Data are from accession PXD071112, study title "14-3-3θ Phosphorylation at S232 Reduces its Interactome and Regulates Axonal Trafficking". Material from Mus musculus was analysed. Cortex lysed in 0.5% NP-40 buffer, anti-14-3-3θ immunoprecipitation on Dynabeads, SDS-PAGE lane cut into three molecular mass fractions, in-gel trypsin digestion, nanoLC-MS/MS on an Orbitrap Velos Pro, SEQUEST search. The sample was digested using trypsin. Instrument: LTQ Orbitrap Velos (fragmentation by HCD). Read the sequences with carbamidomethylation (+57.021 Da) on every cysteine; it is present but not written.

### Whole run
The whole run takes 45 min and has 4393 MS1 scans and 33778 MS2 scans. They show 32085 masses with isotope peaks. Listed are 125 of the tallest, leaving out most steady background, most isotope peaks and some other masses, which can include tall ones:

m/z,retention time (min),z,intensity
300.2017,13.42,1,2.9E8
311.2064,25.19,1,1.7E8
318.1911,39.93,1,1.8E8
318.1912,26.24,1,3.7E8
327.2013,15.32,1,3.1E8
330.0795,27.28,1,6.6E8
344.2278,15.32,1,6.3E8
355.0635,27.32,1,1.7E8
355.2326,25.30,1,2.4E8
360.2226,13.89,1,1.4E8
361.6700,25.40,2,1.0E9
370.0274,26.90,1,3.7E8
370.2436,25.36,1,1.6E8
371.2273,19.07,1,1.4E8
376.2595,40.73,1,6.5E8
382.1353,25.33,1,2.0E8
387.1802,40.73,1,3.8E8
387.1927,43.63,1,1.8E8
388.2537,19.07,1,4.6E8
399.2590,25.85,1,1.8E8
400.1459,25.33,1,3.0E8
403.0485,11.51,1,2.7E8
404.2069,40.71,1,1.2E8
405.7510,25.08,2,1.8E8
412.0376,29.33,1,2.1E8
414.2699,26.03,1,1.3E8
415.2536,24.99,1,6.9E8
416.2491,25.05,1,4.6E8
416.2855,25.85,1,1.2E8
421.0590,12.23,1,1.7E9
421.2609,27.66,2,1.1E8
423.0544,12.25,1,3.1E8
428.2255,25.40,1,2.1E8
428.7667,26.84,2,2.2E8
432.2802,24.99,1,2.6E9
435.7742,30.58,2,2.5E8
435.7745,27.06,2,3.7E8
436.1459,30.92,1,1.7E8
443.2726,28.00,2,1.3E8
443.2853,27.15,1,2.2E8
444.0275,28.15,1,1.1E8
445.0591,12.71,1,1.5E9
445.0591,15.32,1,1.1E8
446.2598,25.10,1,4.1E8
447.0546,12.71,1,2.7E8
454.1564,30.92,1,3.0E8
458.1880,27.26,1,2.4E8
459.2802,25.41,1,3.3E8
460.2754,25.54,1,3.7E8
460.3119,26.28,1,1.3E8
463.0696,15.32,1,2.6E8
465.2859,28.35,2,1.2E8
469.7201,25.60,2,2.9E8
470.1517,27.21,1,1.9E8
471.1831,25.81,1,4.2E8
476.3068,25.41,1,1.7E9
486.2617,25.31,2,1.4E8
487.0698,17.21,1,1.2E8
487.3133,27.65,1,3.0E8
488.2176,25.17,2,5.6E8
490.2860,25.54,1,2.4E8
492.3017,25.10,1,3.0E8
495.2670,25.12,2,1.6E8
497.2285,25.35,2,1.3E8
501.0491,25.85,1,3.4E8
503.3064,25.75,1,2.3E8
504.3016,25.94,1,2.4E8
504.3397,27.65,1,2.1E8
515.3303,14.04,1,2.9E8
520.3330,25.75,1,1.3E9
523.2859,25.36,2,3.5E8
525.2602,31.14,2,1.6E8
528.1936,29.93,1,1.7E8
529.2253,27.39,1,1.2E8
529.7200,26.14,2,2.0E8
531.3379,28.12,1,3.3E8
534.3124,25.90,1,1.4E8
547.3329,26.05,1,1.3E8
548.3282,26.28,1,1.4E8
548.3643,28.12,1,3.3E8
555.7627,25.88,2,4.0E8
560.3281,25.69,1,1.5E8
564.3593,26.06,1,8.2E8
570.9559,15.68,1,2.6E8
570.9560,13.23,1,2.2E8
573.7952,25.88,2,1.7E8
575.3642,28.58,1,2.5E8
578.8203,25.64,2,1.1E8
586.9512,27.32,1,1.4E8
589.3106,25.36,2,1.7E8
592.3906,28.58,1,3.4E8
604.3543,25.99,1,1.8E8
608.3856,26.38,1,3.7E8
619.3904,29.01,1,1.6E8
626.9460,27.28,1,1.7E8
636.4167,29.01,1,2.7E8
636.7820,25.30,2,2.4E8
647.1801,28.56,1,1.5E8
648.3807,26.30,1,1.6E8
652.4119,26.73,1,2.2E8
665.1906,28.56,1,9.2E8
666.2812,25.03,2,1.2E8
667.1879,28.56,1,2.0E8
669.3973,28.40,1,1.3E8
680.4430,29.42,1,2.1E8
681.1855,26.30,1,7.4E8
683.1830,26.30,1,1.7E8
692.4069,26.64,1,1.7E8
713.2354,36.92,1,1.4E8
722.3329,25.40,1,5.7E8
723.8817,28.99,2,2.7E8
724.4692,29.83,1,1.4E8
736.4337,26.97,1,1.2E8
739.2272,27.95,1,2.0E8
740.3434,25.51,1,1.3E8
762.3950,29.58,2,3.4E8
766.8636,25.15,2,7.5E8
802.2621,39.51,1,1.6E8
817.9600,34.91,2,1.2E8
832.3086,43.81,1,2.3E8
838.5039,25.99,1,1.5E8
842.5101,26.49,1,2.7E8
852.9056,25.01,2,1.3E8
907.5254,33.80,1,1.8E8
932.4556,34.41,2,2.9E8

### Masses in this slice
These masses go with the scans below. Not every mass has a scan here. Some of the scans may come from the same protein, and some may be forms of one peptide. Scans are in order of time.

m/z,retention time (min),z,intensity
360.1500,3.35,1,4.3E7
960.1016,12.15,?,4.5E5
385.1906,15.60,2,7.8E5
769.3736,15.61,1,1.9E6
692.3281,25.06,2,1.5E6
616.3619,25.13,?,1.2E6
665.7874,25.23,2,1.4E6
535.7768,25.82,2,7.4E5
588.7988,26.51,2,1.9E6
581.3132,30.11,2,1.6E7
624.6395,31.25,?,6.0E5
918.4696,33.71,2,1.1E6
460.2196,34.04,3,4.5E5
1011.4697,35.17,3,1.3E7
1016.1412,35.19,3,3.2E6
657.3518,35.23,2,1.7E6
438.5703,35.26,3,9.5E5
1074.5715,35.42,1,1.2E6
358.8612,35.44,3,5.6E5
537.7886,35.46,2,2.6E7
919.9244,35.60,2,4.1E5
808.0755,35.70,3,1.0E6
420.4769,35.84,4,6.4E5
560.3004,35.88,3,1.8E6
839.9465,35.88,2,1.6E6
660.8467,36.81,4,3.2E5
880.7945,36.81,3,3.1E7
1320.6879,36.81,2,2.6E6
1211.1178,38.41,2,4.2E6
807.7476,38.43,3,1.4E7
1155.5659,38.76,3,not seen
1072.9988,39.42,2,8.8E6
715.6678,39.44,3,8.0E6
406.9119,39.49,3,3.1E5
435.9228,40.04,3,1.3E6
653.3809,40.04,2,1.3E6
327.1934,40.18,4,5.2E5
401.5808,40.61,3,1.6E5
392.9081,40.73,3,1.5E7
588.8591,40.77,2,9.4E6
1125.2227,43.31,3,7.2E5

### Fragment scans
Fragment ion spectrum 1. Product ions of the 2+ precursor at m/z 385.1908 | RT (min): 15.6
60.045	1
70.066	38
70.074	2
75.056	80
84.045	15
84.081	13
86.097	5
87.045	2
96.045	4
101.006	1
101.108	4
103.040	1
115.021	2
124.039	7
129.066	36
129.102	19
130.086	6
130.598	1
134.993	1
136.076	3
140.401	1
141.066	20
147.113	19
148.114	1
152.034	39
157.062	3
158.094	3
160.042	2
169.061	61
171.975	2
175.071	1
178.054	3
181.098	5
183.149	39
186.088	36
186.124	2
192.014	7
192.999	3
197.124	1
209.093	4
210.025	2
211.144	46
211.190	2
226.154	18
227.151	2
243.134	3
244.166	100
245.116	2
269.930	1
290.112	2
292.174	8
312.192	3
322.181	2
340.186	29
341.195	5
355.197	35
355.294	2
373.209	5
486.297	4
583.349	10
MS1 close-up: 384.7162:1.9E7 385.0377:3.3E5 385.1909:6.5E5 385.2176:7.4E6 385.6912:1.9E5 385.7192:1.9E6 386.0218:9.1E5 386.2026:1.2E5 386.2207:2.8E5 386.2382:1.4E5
Fragment matches:
y1 147.113
y2 244.166
y3 373.209
y4 486.297
b2 169.061
y1-H2O 129.102
y1-NH3 130.086
y2-H2O 226.154
y3-H2O 355.197
b2-NH3 152.034
a1 84.045
a2 141.066
int LE 243.134
int LEP 340.186
Imm-P 70.066
Imm-K-NH3 84.081
Imm-L/I 86.097
Imm-K 101.108
y1 isotope 148.114
Match: (pyro)-QGDLEPK
P(correct): 0.98

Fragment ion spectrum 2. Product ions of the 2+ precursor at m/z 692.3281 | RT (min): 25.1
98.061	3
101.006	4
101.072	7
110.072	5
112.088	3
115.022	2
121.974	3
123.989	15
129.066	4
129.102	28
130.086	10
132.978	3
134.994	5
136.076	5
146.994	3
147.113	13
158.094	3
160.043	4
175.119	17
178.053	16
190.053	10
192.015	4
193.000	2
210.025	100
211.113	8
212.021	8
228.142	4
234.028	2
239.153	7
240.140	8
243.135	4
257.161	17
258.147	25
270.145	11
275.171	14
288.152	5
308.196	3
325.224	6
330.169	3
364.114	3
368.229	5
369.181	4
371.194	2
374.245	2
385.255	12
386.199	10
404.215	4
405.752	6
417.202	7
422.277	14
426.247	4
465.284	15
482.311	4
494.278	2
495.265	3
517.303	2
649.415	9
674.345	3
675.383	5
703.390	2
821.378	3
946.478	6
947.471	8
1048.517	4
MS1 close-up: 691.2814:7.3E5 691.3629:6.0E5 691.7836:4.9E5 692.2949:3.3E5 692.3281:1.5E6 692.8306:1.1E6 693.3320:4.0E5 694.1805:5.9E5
Fragment matches:
y1 147.113
y2 275.171
b1 190.053
y1-H2O 129.102
y1-NH3 130.086
y2-H2O 257.161
y2-NH3 258.147
Imm-Q 101.072
Match: (ac)-M(ox)TM(ox)DKSELVQK
P(correct): 0.90

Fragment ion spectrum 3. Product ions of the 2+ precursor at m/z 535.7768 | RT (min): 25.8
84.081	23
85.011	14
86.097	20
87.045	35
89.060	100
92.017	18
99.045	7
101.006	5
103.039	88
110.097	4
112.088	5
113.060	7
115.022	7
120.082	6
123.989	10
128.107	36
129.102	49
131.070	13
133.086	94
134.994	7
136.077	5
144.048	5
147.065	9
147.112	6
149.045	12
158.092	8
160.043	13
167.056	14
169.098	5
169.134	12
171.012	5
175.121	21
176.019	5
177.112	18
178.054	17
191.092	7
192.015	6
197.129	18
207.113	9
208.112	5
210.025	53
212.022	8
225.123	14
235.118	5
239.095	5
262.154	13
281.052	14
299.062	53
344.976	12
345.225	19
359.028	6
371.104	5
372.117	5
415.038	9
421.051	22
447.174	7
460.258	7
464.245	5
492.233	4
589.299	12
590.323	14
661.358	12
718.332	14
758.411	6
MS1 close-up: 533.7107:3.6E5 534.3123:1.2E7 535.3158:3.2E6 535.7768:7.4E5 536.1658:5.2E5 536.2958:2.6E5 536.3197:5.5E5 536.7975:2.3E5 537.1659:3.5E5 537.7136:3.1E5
Fragment matches:
y1 175.121
y3 345.225
y4 460.258
y5 589.299
y6 718.332
b2 225.123
y1-NH3 158.092
b2-H2O 207.113
b4-H2O 464.245
a2 197.129
Imm-K-NH3 84.081
Imm-L/I 86.097
Imm-R-NH3 112.088
Match: (pyro)-QLKEEDGLR
P(correct): 0.90

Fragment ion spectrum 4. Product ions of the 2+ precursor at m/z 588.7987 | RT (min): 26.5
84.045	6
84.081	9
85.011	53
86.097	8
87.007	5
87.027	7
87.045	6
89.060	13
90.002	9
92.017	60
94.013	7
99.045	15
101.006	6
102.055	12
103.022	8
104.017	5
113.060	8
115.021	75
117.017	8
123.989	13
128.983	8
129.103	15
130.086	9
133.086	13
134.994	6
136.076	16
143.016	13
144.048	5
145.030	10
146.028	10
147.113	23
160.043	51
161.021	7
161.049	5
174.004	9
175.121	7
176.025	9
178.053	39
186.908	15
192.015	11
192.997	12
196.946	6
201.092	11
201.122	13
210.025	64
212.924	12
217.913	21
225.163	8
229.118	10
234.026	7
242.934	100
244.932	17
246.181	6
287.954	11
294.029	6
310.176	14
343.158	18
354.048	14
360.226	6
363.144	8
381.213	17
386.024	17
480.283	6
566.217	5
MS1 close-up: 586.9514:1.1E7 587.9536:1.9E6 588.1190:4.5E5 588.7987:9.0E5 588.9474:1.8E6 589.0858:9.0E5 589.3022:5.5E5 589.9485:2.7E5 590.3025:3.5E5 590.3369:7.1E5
Fragment matches:
y1 147.113
y2 310.176
y3 381.213
y4 480.283
y1-H2O 129.103
y1-NH3 130.086
b6-H2O 566.217
a1 84.045
Imm-K-NH3 84.081
Imm-L/I 86.097
Imm-E 102.055
Imm-Y 136.076
Match: (pyro)-EAAENSLVAYK
P(correct): 0.40

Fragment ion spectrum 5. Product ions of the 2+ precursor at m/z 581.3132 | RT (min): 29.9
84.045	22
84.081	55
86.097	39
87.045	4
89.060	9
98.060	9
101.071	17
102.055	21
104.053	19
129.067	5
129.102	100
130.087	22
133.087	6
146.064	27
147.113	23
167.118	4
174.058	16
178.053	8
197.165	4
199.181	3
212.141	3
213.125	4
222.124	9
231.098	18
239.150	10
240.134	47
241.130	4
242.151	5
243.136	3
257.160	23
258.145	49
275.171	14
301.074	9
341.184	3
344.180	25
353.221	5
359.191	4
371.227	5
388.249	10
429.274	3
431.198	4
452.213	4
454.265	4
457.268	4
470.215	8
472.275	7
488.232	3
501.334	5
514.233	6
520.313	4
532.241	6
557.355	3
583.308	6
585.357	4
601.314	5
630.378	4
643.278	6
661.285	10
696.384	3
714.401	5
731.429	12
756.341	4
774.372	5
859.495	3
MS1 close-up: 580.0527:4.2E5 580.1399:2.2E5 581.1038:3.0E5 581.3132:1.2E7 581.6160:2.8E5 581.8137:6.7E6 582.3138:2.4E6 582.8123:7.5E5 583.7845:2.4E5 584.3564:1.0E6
Fragment matches:
y1 147.113
y2 275.171
y3 388.249
y4 501.334
y5 630.378
y6 731.429
b1 174.058
b3 431.198
b4 532.241
b5 661.285
b6 774.372
y1-H2O 129.102
y1-NH3 130.087
y2-H2O 257.160
y2-NH3 258.145
y3-NH3 371.227
y6-NH3 714.401
b4-H2O 514.233
b5-H2O 643.278
a1 146.064
int EKT-H2O 341.184
int TEL 344.180
int EKT 359.191
int TELI 457.268
int KTEL 472.275
int EKTE 488.232
Imm-E-H2O 84.045
Imm-K-NH3 84.081
Imm-L/I 86.097
Imm-Q 101.071
Imm-E 102.055
Imm-M 104.053
Match: (ac)-MEKTELIQK
P(correct): 0.99

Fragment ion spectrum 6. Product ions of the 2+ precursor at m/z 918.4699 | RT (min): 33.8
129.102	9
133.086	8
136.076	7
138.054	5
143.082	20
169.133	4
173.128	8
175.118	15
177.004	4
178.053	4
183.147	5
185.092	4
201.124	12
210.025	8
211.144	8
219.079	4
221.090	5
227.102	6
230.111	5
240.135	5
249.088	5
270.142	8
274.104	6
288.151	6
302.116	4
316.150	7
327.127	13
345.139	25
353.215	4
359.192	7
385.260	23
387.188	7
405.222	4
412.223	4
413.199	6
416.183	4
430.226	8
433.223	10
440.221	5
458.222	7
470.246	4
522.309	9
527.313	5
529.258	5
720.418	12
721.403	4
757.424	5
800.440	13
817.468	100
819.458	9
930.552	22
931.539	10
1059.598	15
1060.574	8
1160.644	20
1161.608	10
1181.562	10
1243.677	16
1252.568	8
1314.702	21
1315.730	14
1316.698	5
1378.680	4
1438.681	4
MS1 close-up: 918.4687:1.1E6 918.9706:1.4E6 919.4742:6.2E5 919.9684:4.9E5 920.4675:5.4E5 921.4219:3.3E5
Fragment matches:
y1 175.118
y3 385.260
y4 522.309
y6 720.418
y7 817.468
y8 930.552
y9 1059.598
y10 1160.644
b2 143.082
b3 230.111
b4 345.139
b5 458.222
b6 529.258
y7-NH3 800.440
y11-CH4SO 1243.677
b4-H2O 327.127
b5-H2O 440.221
a5 430.226
int LP-CO 183.147
int LP 211.144
int AM(ox) 219.079
int M(ox)T 249.088
int ASD 274.104
int SDI 316.150
int ASDI 387.188
int PPTH 433.223
Match: AASDIAM(ox)TELPPTHPIR
P(correct): 0.99

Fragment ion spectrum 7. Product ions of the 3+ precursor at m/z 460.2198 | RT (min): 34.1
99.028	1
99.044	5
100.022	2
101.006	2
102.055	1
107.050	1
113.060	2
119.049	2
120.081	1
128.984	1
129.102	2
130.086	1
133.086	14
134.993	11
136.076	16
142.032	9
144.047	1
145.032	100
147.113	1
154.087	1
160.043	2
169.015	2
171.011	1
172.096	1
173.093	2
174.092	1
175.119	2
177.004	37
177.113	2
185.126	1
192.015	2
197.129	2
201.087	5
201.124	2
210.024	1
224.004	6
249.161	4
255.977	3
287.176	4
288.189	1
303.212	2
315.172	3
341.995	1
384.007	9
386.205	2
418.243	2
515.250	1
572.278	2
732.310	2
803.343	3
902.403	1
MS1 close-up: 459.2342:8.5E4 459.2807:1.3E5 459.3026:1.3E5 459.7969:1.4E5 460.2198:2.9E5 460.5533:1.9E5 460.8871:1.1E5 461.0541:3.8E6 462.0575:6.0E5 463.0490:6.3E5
Fragment matches:
y1 147.113
y2 303.212
y3 418.243
y4 515.250
y5 572.278
y6 732.310
y7 803.343
y8 902.403
y1-H2O 129.102
y1-NH3 130.086
a2 249.161
Imm-E 102.055
Imm-Y 136.076
Match: YLAEVACGD(-h2o)DRK
P(correct): 0.35

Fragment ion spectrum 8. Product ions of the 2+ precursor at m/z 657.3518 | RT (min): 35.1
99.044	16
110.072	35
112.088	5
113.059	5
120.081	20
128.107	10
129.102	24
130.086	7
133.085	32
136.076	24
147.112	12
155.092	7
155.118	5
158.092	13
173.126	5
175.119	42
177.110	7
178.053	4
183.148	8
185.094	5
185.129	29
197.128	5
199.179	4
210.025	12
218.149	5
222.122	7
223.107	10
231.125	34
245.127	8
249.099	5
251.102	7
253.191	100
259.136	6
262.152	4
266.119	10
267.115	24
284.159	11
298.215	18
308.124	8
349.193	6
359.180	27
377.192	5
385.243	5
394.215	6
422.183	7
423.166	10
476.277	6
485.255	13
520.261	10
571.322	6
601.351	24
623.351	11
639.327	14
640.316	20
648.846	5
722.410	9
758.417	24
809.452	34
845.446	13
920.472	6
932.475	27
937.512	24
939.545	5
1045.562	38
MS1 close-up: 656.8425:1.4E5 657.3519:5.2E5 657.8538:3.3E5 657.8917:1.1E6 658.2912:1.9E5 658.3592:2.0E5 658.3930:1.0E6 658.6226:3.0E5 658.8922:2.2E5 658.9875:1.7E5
Fragment matches:
y1 175.119
y4 476.277
y5 623.351
y6 722.410
y7 809.452
y8 937.512
b3 377.192
y1-NH3 158.092
y2-NH3 259.136
y8-NH3 920.472
b2-H2O 222.122
b2-NH3 223.107
b3-H2O 359.180
a3 349.193
p-NH3 2+ 648.846
Imm-H 110.072
Imm-R-NH3 112.088
Imm-F 120.081
Match: (pyro)-QKHQSVFTVTR
P(correct): 0.99

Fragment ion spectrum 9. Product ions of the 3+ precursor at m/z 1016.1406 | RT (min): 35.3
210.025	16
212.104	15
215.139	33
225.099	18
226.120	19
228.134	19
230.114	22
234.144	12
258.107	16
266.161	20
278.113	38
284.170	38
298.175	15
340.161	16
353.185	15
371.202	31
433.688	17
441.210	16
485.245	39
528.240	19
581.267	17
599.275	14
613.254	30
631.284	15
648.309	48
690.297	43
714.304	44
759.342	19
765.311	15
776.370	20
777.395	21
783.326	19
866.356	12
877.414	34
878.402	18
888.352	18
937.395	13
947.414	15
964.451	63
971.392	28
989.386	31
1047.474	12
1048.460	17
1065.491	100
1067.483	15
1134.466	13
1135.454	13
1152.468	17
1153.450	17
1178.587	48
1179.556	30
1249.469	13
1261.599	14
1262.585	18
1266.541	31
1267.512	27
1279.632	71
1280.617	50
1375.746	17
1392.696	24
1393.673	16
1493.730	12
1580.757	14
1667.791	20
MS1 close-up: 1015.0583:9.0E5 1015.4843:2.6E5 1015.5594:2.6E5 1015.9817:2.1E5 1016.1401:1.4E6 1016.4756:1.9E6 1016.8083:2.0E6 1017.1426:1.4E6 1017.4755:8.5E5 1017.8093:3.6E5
Fragment matches: nothing assigned
Match: none found

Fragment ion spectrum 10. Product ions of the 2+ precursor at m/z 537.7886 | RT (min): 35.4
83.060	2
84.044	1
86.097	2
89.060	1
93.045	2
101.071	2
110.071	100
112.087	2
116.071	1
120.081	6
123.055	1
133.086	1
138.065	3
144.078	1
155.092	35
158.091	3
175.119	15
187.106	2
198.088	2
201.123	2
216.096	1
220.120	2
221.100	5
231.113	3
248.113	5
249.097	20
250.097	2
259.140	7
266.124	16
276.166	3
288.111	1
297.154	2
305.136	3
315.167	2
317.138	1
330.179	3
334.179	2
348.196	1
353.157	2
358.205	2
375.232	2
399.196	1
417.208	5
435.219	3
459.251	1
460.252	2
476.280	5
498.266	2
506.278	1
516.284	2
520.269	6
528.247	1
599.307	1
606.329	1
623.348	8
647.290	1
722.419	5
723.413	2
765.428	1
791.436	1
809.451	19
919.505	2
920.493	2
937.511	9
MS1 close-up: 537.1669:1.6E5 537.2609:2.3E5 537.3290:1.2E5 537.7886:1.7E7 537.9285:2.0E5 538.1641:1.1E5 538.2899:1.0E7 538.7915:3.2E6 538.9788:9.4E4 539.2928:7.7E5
Relative to scan 8, this peptide measures about 239.13 Da lighter. Recurring here: scan 8's y1, y4, y5, y6, y7 and y8.
Fragment matches:
y1 175.119
y2 276.166
y3 375.232
y4 476.280
y5 623.348
y6 722.419
y7 809.451
y8 937.511
b2 266.124
b3 353.157
y1-NH3 158.091
y2-NH3 259.140
y3-NH3 358.205
y4-NH3 459.251
y5-NH3 606.329
y7-H2O 791.436
y8-H2O 919.505
y8-NH3 920.493
y8-H2O 2+ 460.252
b2-H2O 248.113
b2-NH3 249.097
int SV 187.106
int QS-H2O 198.088
int TV 201.123
int QS 216.096
int QSV-H2O 297.154
int QSV 315.167
Imm-Q-NH3 84.044
Imm-Q 101.071
Imm-H 110.071
Imm-R-NH3 112.087
Imm-F 120.081
Match: HQSVFTVTR
P(correct): 0.99

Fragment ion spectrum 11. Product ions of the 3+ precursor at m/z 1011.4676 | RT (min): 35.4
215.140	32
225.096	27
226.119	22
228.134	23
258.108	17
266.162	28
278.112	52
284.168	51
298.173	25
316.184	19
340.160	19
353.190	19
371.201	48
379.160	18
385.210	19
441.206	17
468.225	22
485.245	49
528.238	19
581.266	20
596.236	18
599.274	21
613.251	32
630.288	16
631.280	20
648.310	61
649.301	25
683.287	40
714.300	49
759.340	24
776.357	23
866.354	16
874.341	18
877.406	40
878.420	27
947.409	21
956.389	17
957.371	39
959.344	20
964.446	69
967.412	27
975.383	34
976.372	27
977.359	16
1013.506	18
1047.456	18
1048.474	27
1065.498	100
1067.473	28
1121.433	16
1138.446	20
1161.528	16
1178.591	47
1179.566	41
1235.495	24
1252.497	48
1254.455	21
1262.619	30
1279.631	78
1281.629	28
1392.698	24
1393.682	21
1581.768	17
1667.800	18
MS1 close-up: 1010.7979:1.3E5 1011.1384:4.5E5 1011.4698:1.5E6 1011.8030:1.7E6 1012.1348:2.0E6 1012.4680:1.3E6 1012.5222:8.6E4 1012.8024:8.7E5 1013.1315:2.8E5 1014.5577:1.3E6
Fragment matches:
y2 284.168
y3 371.201
y4 485.245
y5 648.310
y6 776.357
y7 877.406
y8 964.446
y9 1065.498
y10 1178.591
y11 1279.631
y12 1392.698
y15 1667.800
b4 441.206
b5 528.238
b6 599.274
b7 714.300
b8 874.341
b9 975.383
b10 1138.446
b11 1252.497
y2-H2O 266.162
y3-H2O 353.190
y4-NH3 468.225
y5-H2O 630.288
y5-NH3 631.280
y6-NH3 759.340
y8-NH3 947.409
y9-NH3 1048.474
y11-NH3 1262.619
b6-H2O 581.266
b9-H2O 957.371
b10-NH3 1121.433
int TL 215.140
int SH 225.096
int PQ 226.119
int NL 228.134
int YN 278.112
int TLT-H2O 298.173
int TLT 316.184
int PQN 340.160
int TYN 379.160
int PQNSAD 613.251
Match: TPQNSADCTYNLSSTLTLTSTQYNSHK
P(correct): 0.75
Next best: PTQNSADCTYNLSSTLTLTSTQYNSHK (0.25)
These differ by one swap of neighbours.

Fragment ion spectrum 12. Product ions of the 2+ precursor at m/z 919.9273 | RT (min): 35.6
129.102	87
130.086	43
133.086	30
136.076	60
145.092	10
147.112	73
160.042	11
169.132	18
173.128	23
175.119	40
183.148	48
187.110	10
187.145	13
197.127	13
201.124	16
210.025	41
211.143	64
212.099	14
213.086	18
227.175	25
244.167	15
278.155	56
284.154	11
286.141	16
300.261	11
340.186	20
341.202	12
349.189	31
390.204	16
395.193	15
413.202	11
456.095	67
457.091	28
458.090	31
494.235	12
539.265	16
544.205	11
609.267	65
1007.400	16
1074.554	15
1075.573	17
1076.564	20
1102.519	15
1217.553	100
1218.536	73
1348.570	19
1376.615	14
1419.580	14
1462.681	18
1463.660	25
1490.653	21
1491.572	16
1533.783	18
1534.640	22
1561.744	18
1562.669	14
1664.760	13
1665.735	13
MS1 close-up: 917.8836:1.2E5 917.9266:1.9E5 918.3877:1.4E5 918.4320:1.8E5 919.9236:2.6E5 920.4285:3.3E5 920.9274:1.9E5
Fragment matches:
y1 147.112
y2 278.155
y3 349.189
b2 211.143
b3 340.186
b9 1102.519
b10 1217.553
b10 2+ 609.267
b11 1348.570
b13 1490.653
y1-H2O 129.102
y1-NH3 130.086
a2 183.148
Imm-Y 136.076
Match: (+26)-LAEQAERYDDMAAAMK
P(correct): 0.75

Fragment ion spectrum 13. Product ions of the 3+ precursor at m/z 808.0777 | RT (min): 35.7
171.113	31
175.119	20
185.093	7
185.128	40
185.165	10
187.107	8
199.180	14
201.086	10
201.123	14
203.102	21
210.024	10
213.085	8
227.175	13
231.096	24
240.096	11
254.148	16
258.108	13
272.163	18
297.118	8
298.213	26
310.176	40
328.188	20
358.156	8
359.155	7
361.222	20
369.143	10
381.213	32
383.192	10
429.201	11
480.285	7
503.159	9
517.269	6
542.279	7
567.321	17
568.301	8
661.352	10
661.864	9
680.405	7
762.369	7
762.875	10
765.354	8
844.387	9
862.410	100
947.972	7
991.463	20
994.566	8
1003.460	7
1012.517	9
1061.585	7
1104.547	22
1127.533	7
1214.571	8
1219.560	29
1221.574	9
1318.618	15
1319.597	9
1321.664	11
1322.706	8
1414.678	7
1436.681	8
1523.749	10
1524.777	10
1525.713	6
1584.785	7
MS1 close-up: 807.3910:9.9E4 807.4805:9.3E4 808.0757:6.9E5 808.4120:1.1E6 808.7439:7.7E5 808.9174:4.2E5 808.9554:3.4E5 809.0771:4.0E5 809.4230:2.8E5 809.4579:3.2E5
Fragment matches:
y2 310.176
y3 381.213
y4 480.285
y5 567.321
y6 680.405
y11 1322.706
y11 2+ 661.864
y13 1523.749
b2 171.113
b3 272.163
b3-H2O 254.148
b4-H2O 383.192
b19-H2O 2+ 1012.517
Match: AVTEQGAELSNEERN(deam)LLSVAYK
P(correct): 0.75
Next best: AVTEQGAELSN(deam)EERNLLSVAYK (0.05)
Too few site-determining ions to place the modification firmly.

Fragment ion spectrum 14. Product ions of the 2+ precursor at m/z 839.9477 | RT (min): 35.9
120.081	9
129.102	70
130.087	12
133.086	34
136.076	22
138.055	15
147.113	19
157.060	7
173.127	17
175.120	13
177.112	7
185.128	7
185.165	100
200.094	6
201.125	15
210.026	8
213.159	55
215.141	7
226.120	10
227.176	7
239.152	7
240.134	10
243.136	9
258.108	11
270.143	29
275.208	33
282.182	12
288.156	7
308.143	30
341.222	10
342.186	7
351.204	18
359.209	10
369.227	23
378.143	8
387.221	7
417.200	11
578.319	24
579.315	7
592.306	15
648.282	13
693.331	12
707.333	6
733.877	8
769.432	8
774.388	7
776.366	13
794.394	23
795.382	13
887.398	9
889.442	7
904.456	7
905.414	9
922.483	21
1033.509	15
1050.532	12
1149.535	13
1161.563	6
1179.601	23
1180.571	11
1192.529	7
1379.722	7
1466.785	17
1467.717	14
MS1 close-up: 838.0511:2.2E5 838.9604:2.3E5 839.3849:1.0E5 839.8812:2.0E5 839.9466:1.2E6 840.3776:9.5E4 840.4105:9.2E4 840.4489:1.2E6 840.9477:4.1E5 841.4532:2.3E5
Fragment matches:
y1 147.113
y2 275.208
y5 578.319
y6 693.331
y7 794.394
y8 922.483
y9 1050.532
y10 1179.601
y12 1379.722
y13 2+ 733.877
b2 213.159
b4 387.221
y1-H2O 129.102
y1-NH3 130.087
y7-H2O 776.366
y8-H2O 904.456
y9-NH3 1033.509
y10-H2O 1161.563
b3-H2O 282.182
a2 185.165
int IS-CO 173.127
int IS 201.125
int EQ 258.108
int ISS-H2O 270.143
int ISS 288.156
int SSIE 417.200
Match: VISSIEQKTDTSDKK
P(correct): 0.99

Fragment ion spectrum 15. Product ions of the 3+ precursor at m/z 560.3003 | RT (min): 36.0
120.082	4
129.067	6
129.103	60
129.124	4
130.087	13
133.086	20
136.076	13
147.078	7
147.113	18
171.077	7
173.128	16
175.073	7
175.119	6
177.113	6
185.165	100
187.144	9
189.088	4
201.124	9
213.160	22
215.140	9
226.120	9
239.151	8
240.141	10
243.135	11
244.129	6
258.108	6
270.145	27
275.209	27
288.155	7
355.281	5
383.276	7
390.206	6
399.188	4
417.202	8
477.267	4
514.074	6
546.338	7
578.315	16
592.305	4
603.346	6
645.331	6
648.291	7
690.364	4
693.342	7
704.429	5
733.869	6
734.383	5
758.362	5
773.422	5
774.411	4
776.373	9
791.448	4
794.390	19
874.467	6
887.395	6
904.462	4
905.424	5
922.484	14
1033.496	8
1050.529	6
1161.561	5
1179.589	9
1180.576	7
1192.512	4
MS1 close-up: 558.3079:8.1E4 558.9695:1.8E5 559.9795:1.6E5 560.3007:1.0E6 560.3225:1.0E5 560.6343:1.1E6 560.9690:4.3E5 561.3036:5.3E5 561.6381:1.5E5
The same neutral mass as scan 14, in a different charge state and at about the same time. The peaks in common include scan 14's y1, y2, y5, y6, y7, y8, y10 and y13 2+.
Fragment matches:
y1 147.113
y2 275.209
y4 477.267
y5 578.315
y6 693.342
y7 794.390
y8 922.484
y10 1179.589
y13 2+ 733.869
b2 213.160
b12 2+ 645.331
y1-H2O 129.103
y1-NH3 130.087
y7-H2O 776.373
a2 185.165
int SS-CO 147.078
int TS-H2O 171.077
int IS-CO 173.128
int SS 175.073
int TS 189.088
int IS 201.124
int IE-CO 215.140
int IE 243.135
int DK 244.129
int EQ 258.108
int ISS-H2O 270.145
int ISS 288.155
Match: VISSIEQKTDTSDKK
P(correct): 0.99

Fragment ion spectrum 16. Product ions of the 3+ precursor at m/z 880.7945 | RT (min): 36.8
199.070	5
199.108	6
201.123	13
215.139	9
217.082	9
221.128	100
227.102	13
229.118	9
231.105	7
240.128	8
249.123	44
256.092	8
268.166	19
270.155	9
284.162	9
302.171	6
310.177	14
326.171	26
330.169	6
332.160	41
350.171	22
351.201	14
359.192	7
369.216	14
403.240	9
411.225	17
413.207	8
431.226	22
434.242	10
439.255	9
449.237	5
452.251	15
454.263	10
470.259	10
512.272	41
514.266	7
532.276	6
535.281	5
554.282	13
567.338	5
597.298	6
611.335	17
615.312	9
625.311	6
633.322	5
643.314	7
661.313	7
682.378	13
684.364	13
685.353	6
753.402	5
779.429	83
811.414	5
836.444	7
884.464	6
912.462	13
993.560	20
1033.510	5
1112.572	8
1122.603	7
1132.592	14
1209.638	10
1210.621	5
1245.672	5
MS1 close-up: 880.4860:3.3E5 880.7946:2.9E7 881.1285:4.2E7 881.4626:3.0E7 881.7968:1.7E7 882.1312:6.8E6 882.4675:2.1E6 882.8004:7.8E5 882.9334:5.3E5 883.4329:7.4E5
Fragment matches:
y2 310.177
y3 411.225
y4 512.272
y5 611.335
y6 682.378
y7 779.429
y9 993.560
y10 1122.603
y11 1209.638
b2 249.123
b3 350.171
b4 449.237
b9 1033.510
b10 1132.592
b11 1245.672
b3-H2O 332.160
b4-H2O 431.226
b5-H2O 532.276
b6-H2O 661.313
a2 221.128
int SE-H2O 199.070
int TP 199.108
int TV 201.123
int LT 215.139
int SE 217.082
int PE 227.102
int EV 229.118
int PAV 268.166
int TVT-H2O 284.162
int TVT 302.171
int PEV 326.171
int TEK 359.192
int TPAV 369.216
int PEVI 439.255
int KPEV 454.263
int PAVTT 470.259
int PEVID 554.282
int PAVTTY 633.322
Match: TFTVTEKPEVIDASELTPAVTTYK
P(correct): 0.99

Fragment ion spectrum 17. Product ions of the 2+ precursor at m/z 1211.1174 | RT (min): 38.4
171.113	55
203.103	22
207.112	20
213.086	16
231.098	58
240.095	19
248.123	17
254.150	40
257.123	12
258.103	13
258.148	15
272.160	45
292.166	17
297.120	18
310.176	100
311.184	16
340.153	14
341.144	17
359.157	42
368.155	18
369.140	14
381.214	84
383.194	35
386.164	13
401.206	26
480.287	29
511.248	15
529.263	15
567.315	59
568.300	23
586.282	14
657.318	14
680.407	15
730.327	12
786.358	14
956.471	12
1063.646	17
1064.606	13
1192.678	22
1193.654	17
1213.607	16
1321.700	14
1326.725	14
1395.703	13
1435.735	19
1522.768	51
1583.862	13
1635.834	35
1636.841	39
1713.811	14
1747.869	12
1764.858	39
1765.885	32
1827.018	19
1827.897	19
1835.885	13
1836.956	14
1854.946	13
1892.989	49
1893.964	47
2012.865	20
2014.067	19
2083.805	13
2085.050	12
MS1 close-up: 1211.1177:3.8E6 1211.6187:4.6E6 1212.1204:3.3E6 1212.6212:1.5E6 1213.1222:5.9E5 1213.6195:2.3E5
Fragment matches:
y2 310.176
y3 381.214
y4 480.287
y5 567.315
y6 680.407
y9 1063.646
y10 1192.678
y11 1321.700
y12 1435.735
y13 1522.768
y17 1892.989
b2 171.113
b3 272.160
b4 401.206
b5 529.263
b6 586.282
b7 657.318
b8 786.358
b17 1854.946
y2-H2O 292.166
y15-NH3 1747.869
b3-H2O 254.150
b4-H2O 383.194
b5-H2O 511.248
int TE-CO 203.103
int TE-H2O 213.086
int TE 231.098
int QGA 257.123
int TEQ-H2O 341.144
int TEQ 359.157
int EQGA 386.164
Match: AVTEQGAELSNEERNLLSVAYK
P(correct): 0.99

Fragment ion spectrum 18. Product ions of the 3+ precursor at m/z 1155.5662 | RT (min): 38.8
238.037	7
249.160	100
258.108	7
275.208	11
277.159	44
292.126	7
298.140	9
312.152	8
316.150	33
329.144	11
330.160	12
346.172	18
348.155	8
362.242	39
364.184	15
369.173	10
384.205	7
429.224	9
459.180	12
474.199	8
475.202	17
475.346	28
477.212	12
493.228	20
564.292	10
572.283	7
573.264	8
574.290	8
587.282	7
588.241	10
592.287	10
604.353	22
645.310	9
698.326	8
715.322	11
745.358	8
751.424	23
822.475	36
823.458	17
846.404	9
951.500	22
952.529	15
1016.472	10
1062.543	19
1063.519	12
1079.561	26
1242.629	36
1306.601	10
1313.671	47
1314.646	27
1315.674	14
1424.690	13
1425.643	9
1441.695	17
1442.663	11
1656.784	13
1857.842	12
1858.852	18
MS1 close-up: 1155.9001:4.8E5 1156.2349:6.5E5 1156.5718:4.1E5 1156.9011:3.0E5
Fragment matches:
y2 275.208
y3 362.242
y6 751.424
y7 822.475
y8 951.500
y9 1079.561
y10 1242.629
y11 1313.671
y29 3+ 1063.519
b2 277.159
b3 364.184
b4 493.228
b5 592.287
y9-NH3 1062.543
y12-NH3 1424.690
b3-H2O 346.172
b5-H2O 574.290
b12-NH3 2+ 645.310
a2 249.160
int QE 258.108
int YQ 292.126
int SEV-H2O 298.140
int SEV 316.150
int QEA 329.144
int EAF 348.155
Match: YLSEVASGENKQTTVSNSQQAYQEAFEISKK
P(correct): 0.90

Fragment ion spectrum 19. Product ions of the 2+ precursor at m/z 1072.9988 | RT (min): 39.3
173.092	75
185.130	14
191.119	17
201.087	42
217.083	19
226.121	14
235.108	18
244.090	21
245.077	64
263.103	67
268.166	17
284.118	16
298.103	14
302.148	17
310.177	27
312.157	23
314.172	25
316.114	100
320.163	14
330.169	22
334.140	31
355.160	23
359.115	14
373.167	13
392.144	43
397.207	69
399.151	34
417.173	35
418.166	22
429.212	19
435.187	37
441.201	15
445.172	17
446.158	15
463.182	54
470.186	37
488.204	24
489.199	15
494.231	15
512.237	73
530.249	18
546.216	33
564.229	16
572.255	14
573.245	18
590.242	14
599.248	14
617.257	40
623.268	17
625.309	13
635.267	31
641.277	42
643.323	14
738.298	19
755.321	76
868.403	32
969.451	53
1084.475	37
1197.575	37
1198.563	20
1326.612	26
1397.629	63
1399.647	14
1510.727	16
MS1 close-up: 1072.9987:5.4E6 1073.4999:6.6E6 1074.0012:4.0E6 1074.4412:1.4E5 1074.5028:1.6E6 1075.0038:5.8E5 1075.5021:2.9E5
Fragment matches:
y2 310.177
y3 397.207
y4 512.237
y5 641.277
y6 755.321
y7 868.403
y8 969.451
y9 1084.475
y10 1197.575
y11 1326.612
y12 1397.629
y13 1510.727
b2 173.092
b3 320.163
b4 435.187
b5 564.229
b6 635.267
y4-H2O 494.231
y5-H2O 623.268
y6-NH3 738.298
b3-H2O 302.148
b4-H2O 417.173
b5-H2O 546.216
b6-H2O 617.257
int AI 185.130
int EA 201.087
int DT 217.083
int FD-CO 235.108
int DE 245.077
int FD 263.103
int DEA-H2O 298.103
int LDT-H2O 312.157
int EAI 314.172
int DEA 316.114
int LDT 330.169
int AFD 334.140
int FDE 392.144
int AFDE 463.182
Match: TAFDEAIAELDTLNEDSYK
P(correct): 0.99

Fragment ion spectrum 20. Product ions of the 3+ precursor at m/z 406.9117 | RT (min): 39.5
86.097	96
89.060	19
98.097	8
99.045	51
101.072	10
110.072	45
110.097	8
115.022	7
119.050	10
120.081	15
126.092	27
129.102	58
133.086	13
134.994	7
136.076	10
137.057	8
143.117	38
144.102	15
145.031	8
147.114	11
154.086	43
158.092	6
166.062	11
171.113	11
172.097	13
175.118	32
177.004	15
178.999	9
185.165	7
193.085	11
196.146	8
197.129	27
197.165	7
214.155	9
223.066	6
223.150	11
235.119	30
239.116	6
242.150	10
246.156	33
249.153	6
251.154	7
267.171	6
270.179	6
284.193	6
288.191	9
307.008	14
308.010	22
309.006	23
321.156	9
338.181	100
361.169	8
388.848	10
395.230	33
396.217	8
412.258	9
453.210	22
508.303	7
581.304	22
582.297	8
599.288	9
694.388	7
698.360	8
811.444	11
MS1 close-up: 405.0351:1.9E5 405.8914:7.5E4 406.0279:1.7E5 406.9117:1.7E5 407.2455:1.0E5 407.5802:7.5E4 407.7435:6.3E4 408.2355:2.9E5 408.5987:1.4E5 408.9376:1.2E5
Fragment matches:
y1 175.118
y2 338.181
y3 453.210
y4 581.304
y5 694.388
b1 171.113
b2 284.193
b3 412.258
y1-NH3 158.092
y2-NH3 321.156
b2-NH3 267.171
b3-NH3 395.230
a1 143.117
Imm-L/I 86.097
Imm-Q 101.072
Imm-Y 136.076
Match: (ac)-KLQLIKDYR
P(correct): 0.75

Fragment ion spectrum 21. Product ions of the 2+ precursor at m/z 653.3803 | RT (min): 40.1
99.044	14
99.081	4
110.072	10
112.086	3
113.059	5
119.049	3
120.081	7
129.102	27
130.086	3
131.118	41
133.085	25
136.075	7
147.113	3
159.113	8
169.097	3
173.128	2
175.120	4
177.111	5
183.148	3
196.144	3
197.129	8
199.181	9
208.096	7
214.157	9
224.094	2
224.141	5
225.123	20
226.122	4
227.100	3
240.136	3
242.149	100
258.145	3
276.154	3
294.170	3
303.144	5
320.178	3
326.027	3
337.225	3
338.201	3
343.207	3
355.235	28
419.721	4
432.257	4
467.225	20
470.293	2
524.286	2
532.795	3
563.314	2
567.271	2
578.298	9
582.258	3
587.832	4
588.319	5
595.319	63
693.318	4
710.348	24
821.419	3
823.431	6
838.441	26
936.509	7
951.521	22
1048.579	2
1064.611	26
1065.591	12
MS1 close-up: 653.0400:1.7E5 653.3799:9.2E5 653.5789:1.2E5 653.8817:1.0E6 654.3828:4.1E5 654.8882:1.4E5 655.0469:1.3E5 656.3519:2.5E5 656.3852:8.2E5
Fragment matches:
y1 147.113
y2 276.154
y3 432.257
y4 595.319
y5 710.348
y6 838.441
y6 2+ 419.721
y7 951.521
y8 1064.611
b2 242.149
b3 355.235
y1-H2O 129.102
y1-NH3 130.086
y2-H2O 258.145
y4-NH3 578.298
y5-NH3 693.318
y6-NH3 821.419
y8-NH3 2+ 524.286
y9-H2O 2+ 587.832
y9-NH3 2+ 588.319
b2-H2O 224.141
b2-NH3 225.123
b3-H2O 337.225
b3-NH3 338.201
a2 214.157
Imm-R-NH3 112.086
Imm-Y 136.075
Match: LQLIKDYREK
P(correct): 0.99

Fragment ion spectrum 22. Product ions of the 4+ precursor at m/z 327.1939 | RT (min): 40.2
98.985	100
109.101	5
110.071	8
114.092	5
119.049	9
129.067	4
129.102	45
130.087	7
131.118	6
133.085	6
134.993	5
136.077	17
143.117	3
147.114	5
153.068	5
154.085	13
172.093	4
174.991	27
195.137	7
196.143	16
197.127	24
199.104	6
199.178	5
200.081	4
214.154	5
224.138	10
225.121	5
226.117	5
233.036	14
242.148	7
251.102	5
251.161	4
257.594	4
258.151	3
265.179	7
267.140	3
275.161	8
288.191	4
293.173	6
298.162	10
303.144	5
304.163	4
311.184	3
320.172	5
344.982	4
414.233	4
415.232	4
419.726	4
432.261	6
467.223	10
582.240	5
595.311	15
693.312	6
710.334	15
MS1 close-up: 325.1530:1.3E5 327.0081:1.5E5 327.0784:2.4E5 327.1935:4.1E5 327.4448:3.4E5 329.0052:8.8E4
The same neutral mass as scan 21, in a different charge state and at about the same time. Recurring here: that scan's b2, y1, y3, y4, y5 and y6 2+.
Fragment matches:
y1 147.114
y3 432.261
y4 595.311
y4 2+ 298.162
y5 710.334
y6 2+ 419.726
b2 242.148
y1-H2O 129.102
y1-NH3 130.087
y3-NH3 415.232
y5-NH3 693.312
b2-H2O 224.138
b2-NH3 225.121
a2 214.154
Imm-Y 136.077
Match: LQLIKDYREK
P(correct): 0.99

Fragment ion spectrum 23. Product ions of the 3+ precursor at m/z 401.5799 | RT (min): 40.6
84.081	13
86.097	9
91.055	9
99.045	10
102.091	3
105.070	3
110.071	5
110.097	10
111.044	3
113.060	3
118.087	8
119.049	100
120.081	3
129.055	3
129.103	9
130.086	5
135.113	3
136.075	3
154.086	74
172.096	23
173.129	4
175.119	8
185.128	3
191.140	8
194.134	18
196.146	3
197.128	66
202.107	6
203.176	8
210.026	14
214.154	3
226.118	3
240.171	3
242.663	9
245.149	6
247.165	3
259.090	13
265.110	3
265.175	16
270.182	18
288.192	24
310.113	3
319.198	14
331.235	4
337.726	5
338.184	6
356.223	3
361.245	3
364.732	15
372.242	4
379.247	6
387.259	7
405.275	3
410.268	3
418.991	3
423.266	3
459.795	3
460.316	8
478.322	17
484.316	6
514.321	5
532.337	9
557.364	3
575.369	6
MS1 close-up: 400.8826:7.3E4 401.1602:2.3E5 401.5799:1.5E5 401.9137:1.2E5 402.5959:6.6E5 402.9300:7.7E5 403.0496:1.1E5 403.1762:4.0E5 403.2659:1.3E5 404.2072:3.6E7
Fragment matches: nothing assigned
Match: unidentified

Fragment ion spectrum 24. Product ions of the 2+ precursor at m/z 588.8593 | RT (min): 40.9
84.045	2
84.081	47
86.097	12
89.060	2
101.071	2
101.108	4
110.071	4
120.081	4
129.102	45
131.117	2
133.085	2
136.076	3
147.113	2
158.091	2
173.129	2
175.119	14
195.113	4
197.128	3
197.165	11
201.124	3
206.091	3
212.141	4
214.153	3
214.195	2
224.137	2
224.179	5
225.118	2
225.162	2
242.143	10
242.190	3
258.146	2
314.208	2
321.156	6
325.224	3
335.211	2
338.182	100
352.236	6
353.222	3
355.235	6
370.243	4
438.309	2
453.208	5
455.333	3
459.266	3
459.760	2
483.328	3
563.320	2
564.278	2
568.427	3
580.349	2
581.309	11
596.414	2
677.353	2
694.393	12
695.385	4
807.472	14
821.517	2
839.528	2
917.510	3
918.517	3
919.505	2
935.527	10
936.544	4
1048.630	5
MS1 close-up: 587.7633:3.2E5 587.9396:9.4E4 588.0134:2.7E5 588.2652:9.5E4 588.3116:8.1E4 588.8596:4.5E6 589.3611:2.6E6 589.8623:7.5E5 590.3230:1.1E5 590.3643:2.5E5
Fragment matches:
y1 175.119
y2 338.182
y3 453.208
y4 581.309
y5 694.393
y6 807.472
y7 935.527
y8 1048.630
b2 242.190
b3 370.243
b4 483.328
b5 596.414
b7 839.528
y1-NH3 158.091
y2-NH3 321.156
y4-NH3 564.278
y5-NH3 677.353
y7-H2O 917.510
y7-NH3 918.517
y7-H2O 2+ 459.266
y7-NH3 2+ 459.760
b2-H2O 224.179
b2-NH3 225.162
b3-H2O 352.236
b3-NH3 353.222
b7-H2O 821.517
a1 101.108
a2 214.195
a4 455.333
p-NH3 2+ 580.349
int LQL 355.235
Imm-Q-NH3 84.045
Imm-K-NH3 84.081
Imm-L/I 86.097
Imm-Q 101.071
Imm-Y 136.076
Match: KLQLIKDYR
P(correct): 0.99

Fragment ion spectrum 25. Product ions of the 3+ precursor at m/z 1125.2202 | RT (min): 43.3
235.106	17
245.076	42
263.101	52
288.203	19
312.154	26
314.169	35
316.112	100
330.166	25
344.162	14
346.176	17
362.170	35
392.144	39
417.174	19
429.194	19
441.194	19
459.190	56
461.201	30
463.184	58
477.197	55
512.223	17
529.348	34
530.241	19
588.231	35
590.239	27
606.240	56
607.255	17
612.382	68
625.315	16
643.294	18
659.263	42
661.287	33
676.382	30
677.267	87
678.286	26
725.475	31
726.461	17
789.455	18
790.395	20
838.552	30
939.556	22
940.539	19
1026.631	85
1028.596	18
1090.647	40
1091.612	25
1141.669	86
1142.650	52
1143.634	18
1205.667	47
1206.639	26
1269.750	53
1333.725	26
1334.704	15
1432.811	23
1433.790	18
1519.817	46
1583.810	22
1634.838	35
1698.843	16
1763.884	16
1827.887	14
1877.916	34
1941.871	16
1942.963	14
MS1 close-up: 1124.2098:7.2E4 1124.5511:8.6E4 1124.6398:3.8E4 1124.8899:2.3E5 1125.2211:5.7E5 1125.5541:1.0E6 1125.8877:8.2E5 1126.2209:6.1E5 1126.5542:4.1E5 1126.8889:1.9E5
Fragment matches:
y2 288.203
y4 529.348
y5 676.382
y6 789.455
y9 1090.647
y10 1205.667
y11 1333.725
y14 1698.843
y15 1827.887
b3 362.170
b4 477.197
b5 606.240
b6 677.267
y5-CH4SO 612.382
y7-CH4SO 838.552
y9-CH4SO 1026.631
y11-CH4SO 1269.750
y12-CH4SO 1432.811
b3-H2O 344.162
b4-H2O 459.190
b5-H2O 588.231
b6-H2O 659.263
int LDT-H2O 312.154
int EAI 314.169
int DEA 316.112
int LDT 330.166
int FDE 392.144
int DEAI 429.194
int AFDE 463.184
Match: (ac)-TAFDEAIAELDTLNEDSYKDSTLIM(ox)QLLR
P(correct): 0.40

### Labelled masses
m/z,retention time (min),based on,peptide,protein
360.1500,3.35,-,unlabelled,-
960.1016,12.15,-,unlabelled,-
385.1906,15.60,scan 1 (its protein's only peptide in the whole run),(pyro)-QGDLEPK,Tmem243 (rests on one peptide)
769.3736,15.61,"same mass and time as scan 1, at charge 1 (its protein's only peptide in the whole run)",(pyro)-QGDLEPK,Tmem243 (rests on one peptide)
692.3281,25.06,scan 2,(ac)-M(ox)TM(ox)DKSELVQK,Ywhab
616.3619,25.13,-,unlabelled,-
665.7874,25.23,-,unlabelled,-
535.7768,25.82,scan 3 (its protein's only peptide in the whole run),(pyro)-QLKEEDGLR,Vapb (rests on one peptide)
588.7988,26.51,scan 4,(pyro)-EAAENSLVAYK (only a guess),"Ywhae, if the peptide is right"
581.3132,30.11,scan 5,(ac)-MEKTELIQK,Ywhaq
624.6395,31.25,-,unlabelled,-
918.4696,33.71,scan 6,AASDIAM(ox)TELPPTHPIR,Ywhae
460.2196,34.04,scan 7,YLAEVACGD(-h2o)DRK (only a guess),"Ywhaq, if the peptide is right"
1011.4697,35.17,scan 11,TPQNSADCTYNLSSTLTLTSTQYNSHK (uncertain),-
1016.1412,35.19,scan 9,unlabelled,-
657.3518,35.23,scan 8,(pyro)-QKHQSVFTVTR,C1qc
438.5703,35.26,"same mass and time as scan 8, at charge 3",(pyro)-QKHQSVFTVTR,C1qc
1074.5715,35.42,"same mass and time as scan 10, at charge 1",HQSVFTVTR,C1qc
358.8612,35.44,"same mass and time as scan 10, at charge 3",HQSVFTVTR,C1qc
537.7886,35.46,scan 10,HQSVFTVTR,C1qc
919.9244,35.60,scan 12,(+26)-LAEQAERYDDMAAAMK (uncertain),"Ywhab (or a close relative), if the peptide is right"
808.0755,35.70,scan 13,AVTEQGAELSNEERN(deam)LLSVAYK (uncertain),"Ywhaq, if the peptide is right"
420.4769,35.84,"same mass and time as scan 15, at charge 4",VISSIEQKTDTSDKK,Ywhaq
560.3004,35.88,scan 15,VISSIEQKTDTSDKK,Ywhaq
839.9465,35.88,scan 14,VISSIEQKTDTSDKK,Ywhaq
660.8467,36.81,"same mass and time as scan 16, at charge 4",TFTVTEKPEVIDASELTPAVTTYK,"spg of Streptococcus sp., a contaminant"
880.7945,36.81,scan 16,TFTVTEKPEVIDASELTPAVTTYK,"spg of Streptococcus sp., a contaminant"
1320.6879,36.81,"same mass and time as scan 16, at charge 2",TFTVTEKPEVIDASELTPAVTTYK,"spg of Streptococcus sp., a contaminant"
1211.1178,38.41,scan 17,AVTEQGAELSNEERNLLSVAYK,Ywhaq
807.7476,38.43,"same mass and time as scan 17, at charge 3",AVTEQGAELSNEERNLLSVAYK,Ywhaq
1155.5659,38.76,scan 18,YLSEVASGENKQTTVSNSQQAYQEAFEISKK,Ywhab
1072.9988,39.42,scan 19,TAFDEAIAELDTLNEDSYK,Ywhaq
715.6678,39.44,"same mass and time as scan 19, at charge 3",TAFDEAIAELDTLNEDSYK,Ywhaq
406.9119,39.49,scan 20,(ac)-KLQLIKDYR (uncertain),"Ywhaq, if the peptide is right"
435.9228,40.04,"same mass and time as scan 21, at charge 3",LQLIKDYREK,Ywhaq
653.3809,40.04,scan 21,LQLIKDYREK,Ywhaq
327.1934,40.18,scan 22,LQLIKDYREK,Ywhaq
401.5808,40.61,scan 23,unlabelled,-
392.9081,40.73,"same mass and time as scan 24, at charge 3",KLQLIKDYR,Ywhaq
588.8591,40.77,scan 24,KLQLIKDYR,Ywhaq
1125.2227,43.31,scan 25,(ac)-TAFDEAIAELDTLNEDSYKDSTLIM(ox)QLLR (only a guess),"Ywhaq, if the peptide is right"

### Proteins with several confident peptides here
- Scans 2 and 18: 2 peptides of 14-3-3 protein beta/alpha (Ywhab, Q9CQV8). These scans cover residues 1-11 and 130-160 of its 246 residues. Scan 12 may belong here too.
- Scans 5, 14, 15, 17, 19, 21, 22 and 24: 6 peptides of 14-3-3 protein theta (Ywhaq, P68254). These scans cover residues 1-9, 28-49, 61-85 and 194-212 of its 245 residues. Scans 7, 13, 20 and 25 may belong here too.
- Scans 8 and 10: 2 peptides of Complement C1q subcomponent subunit C (C1qc, Q02105). These scans cover residues 117-127 of its 246 residues.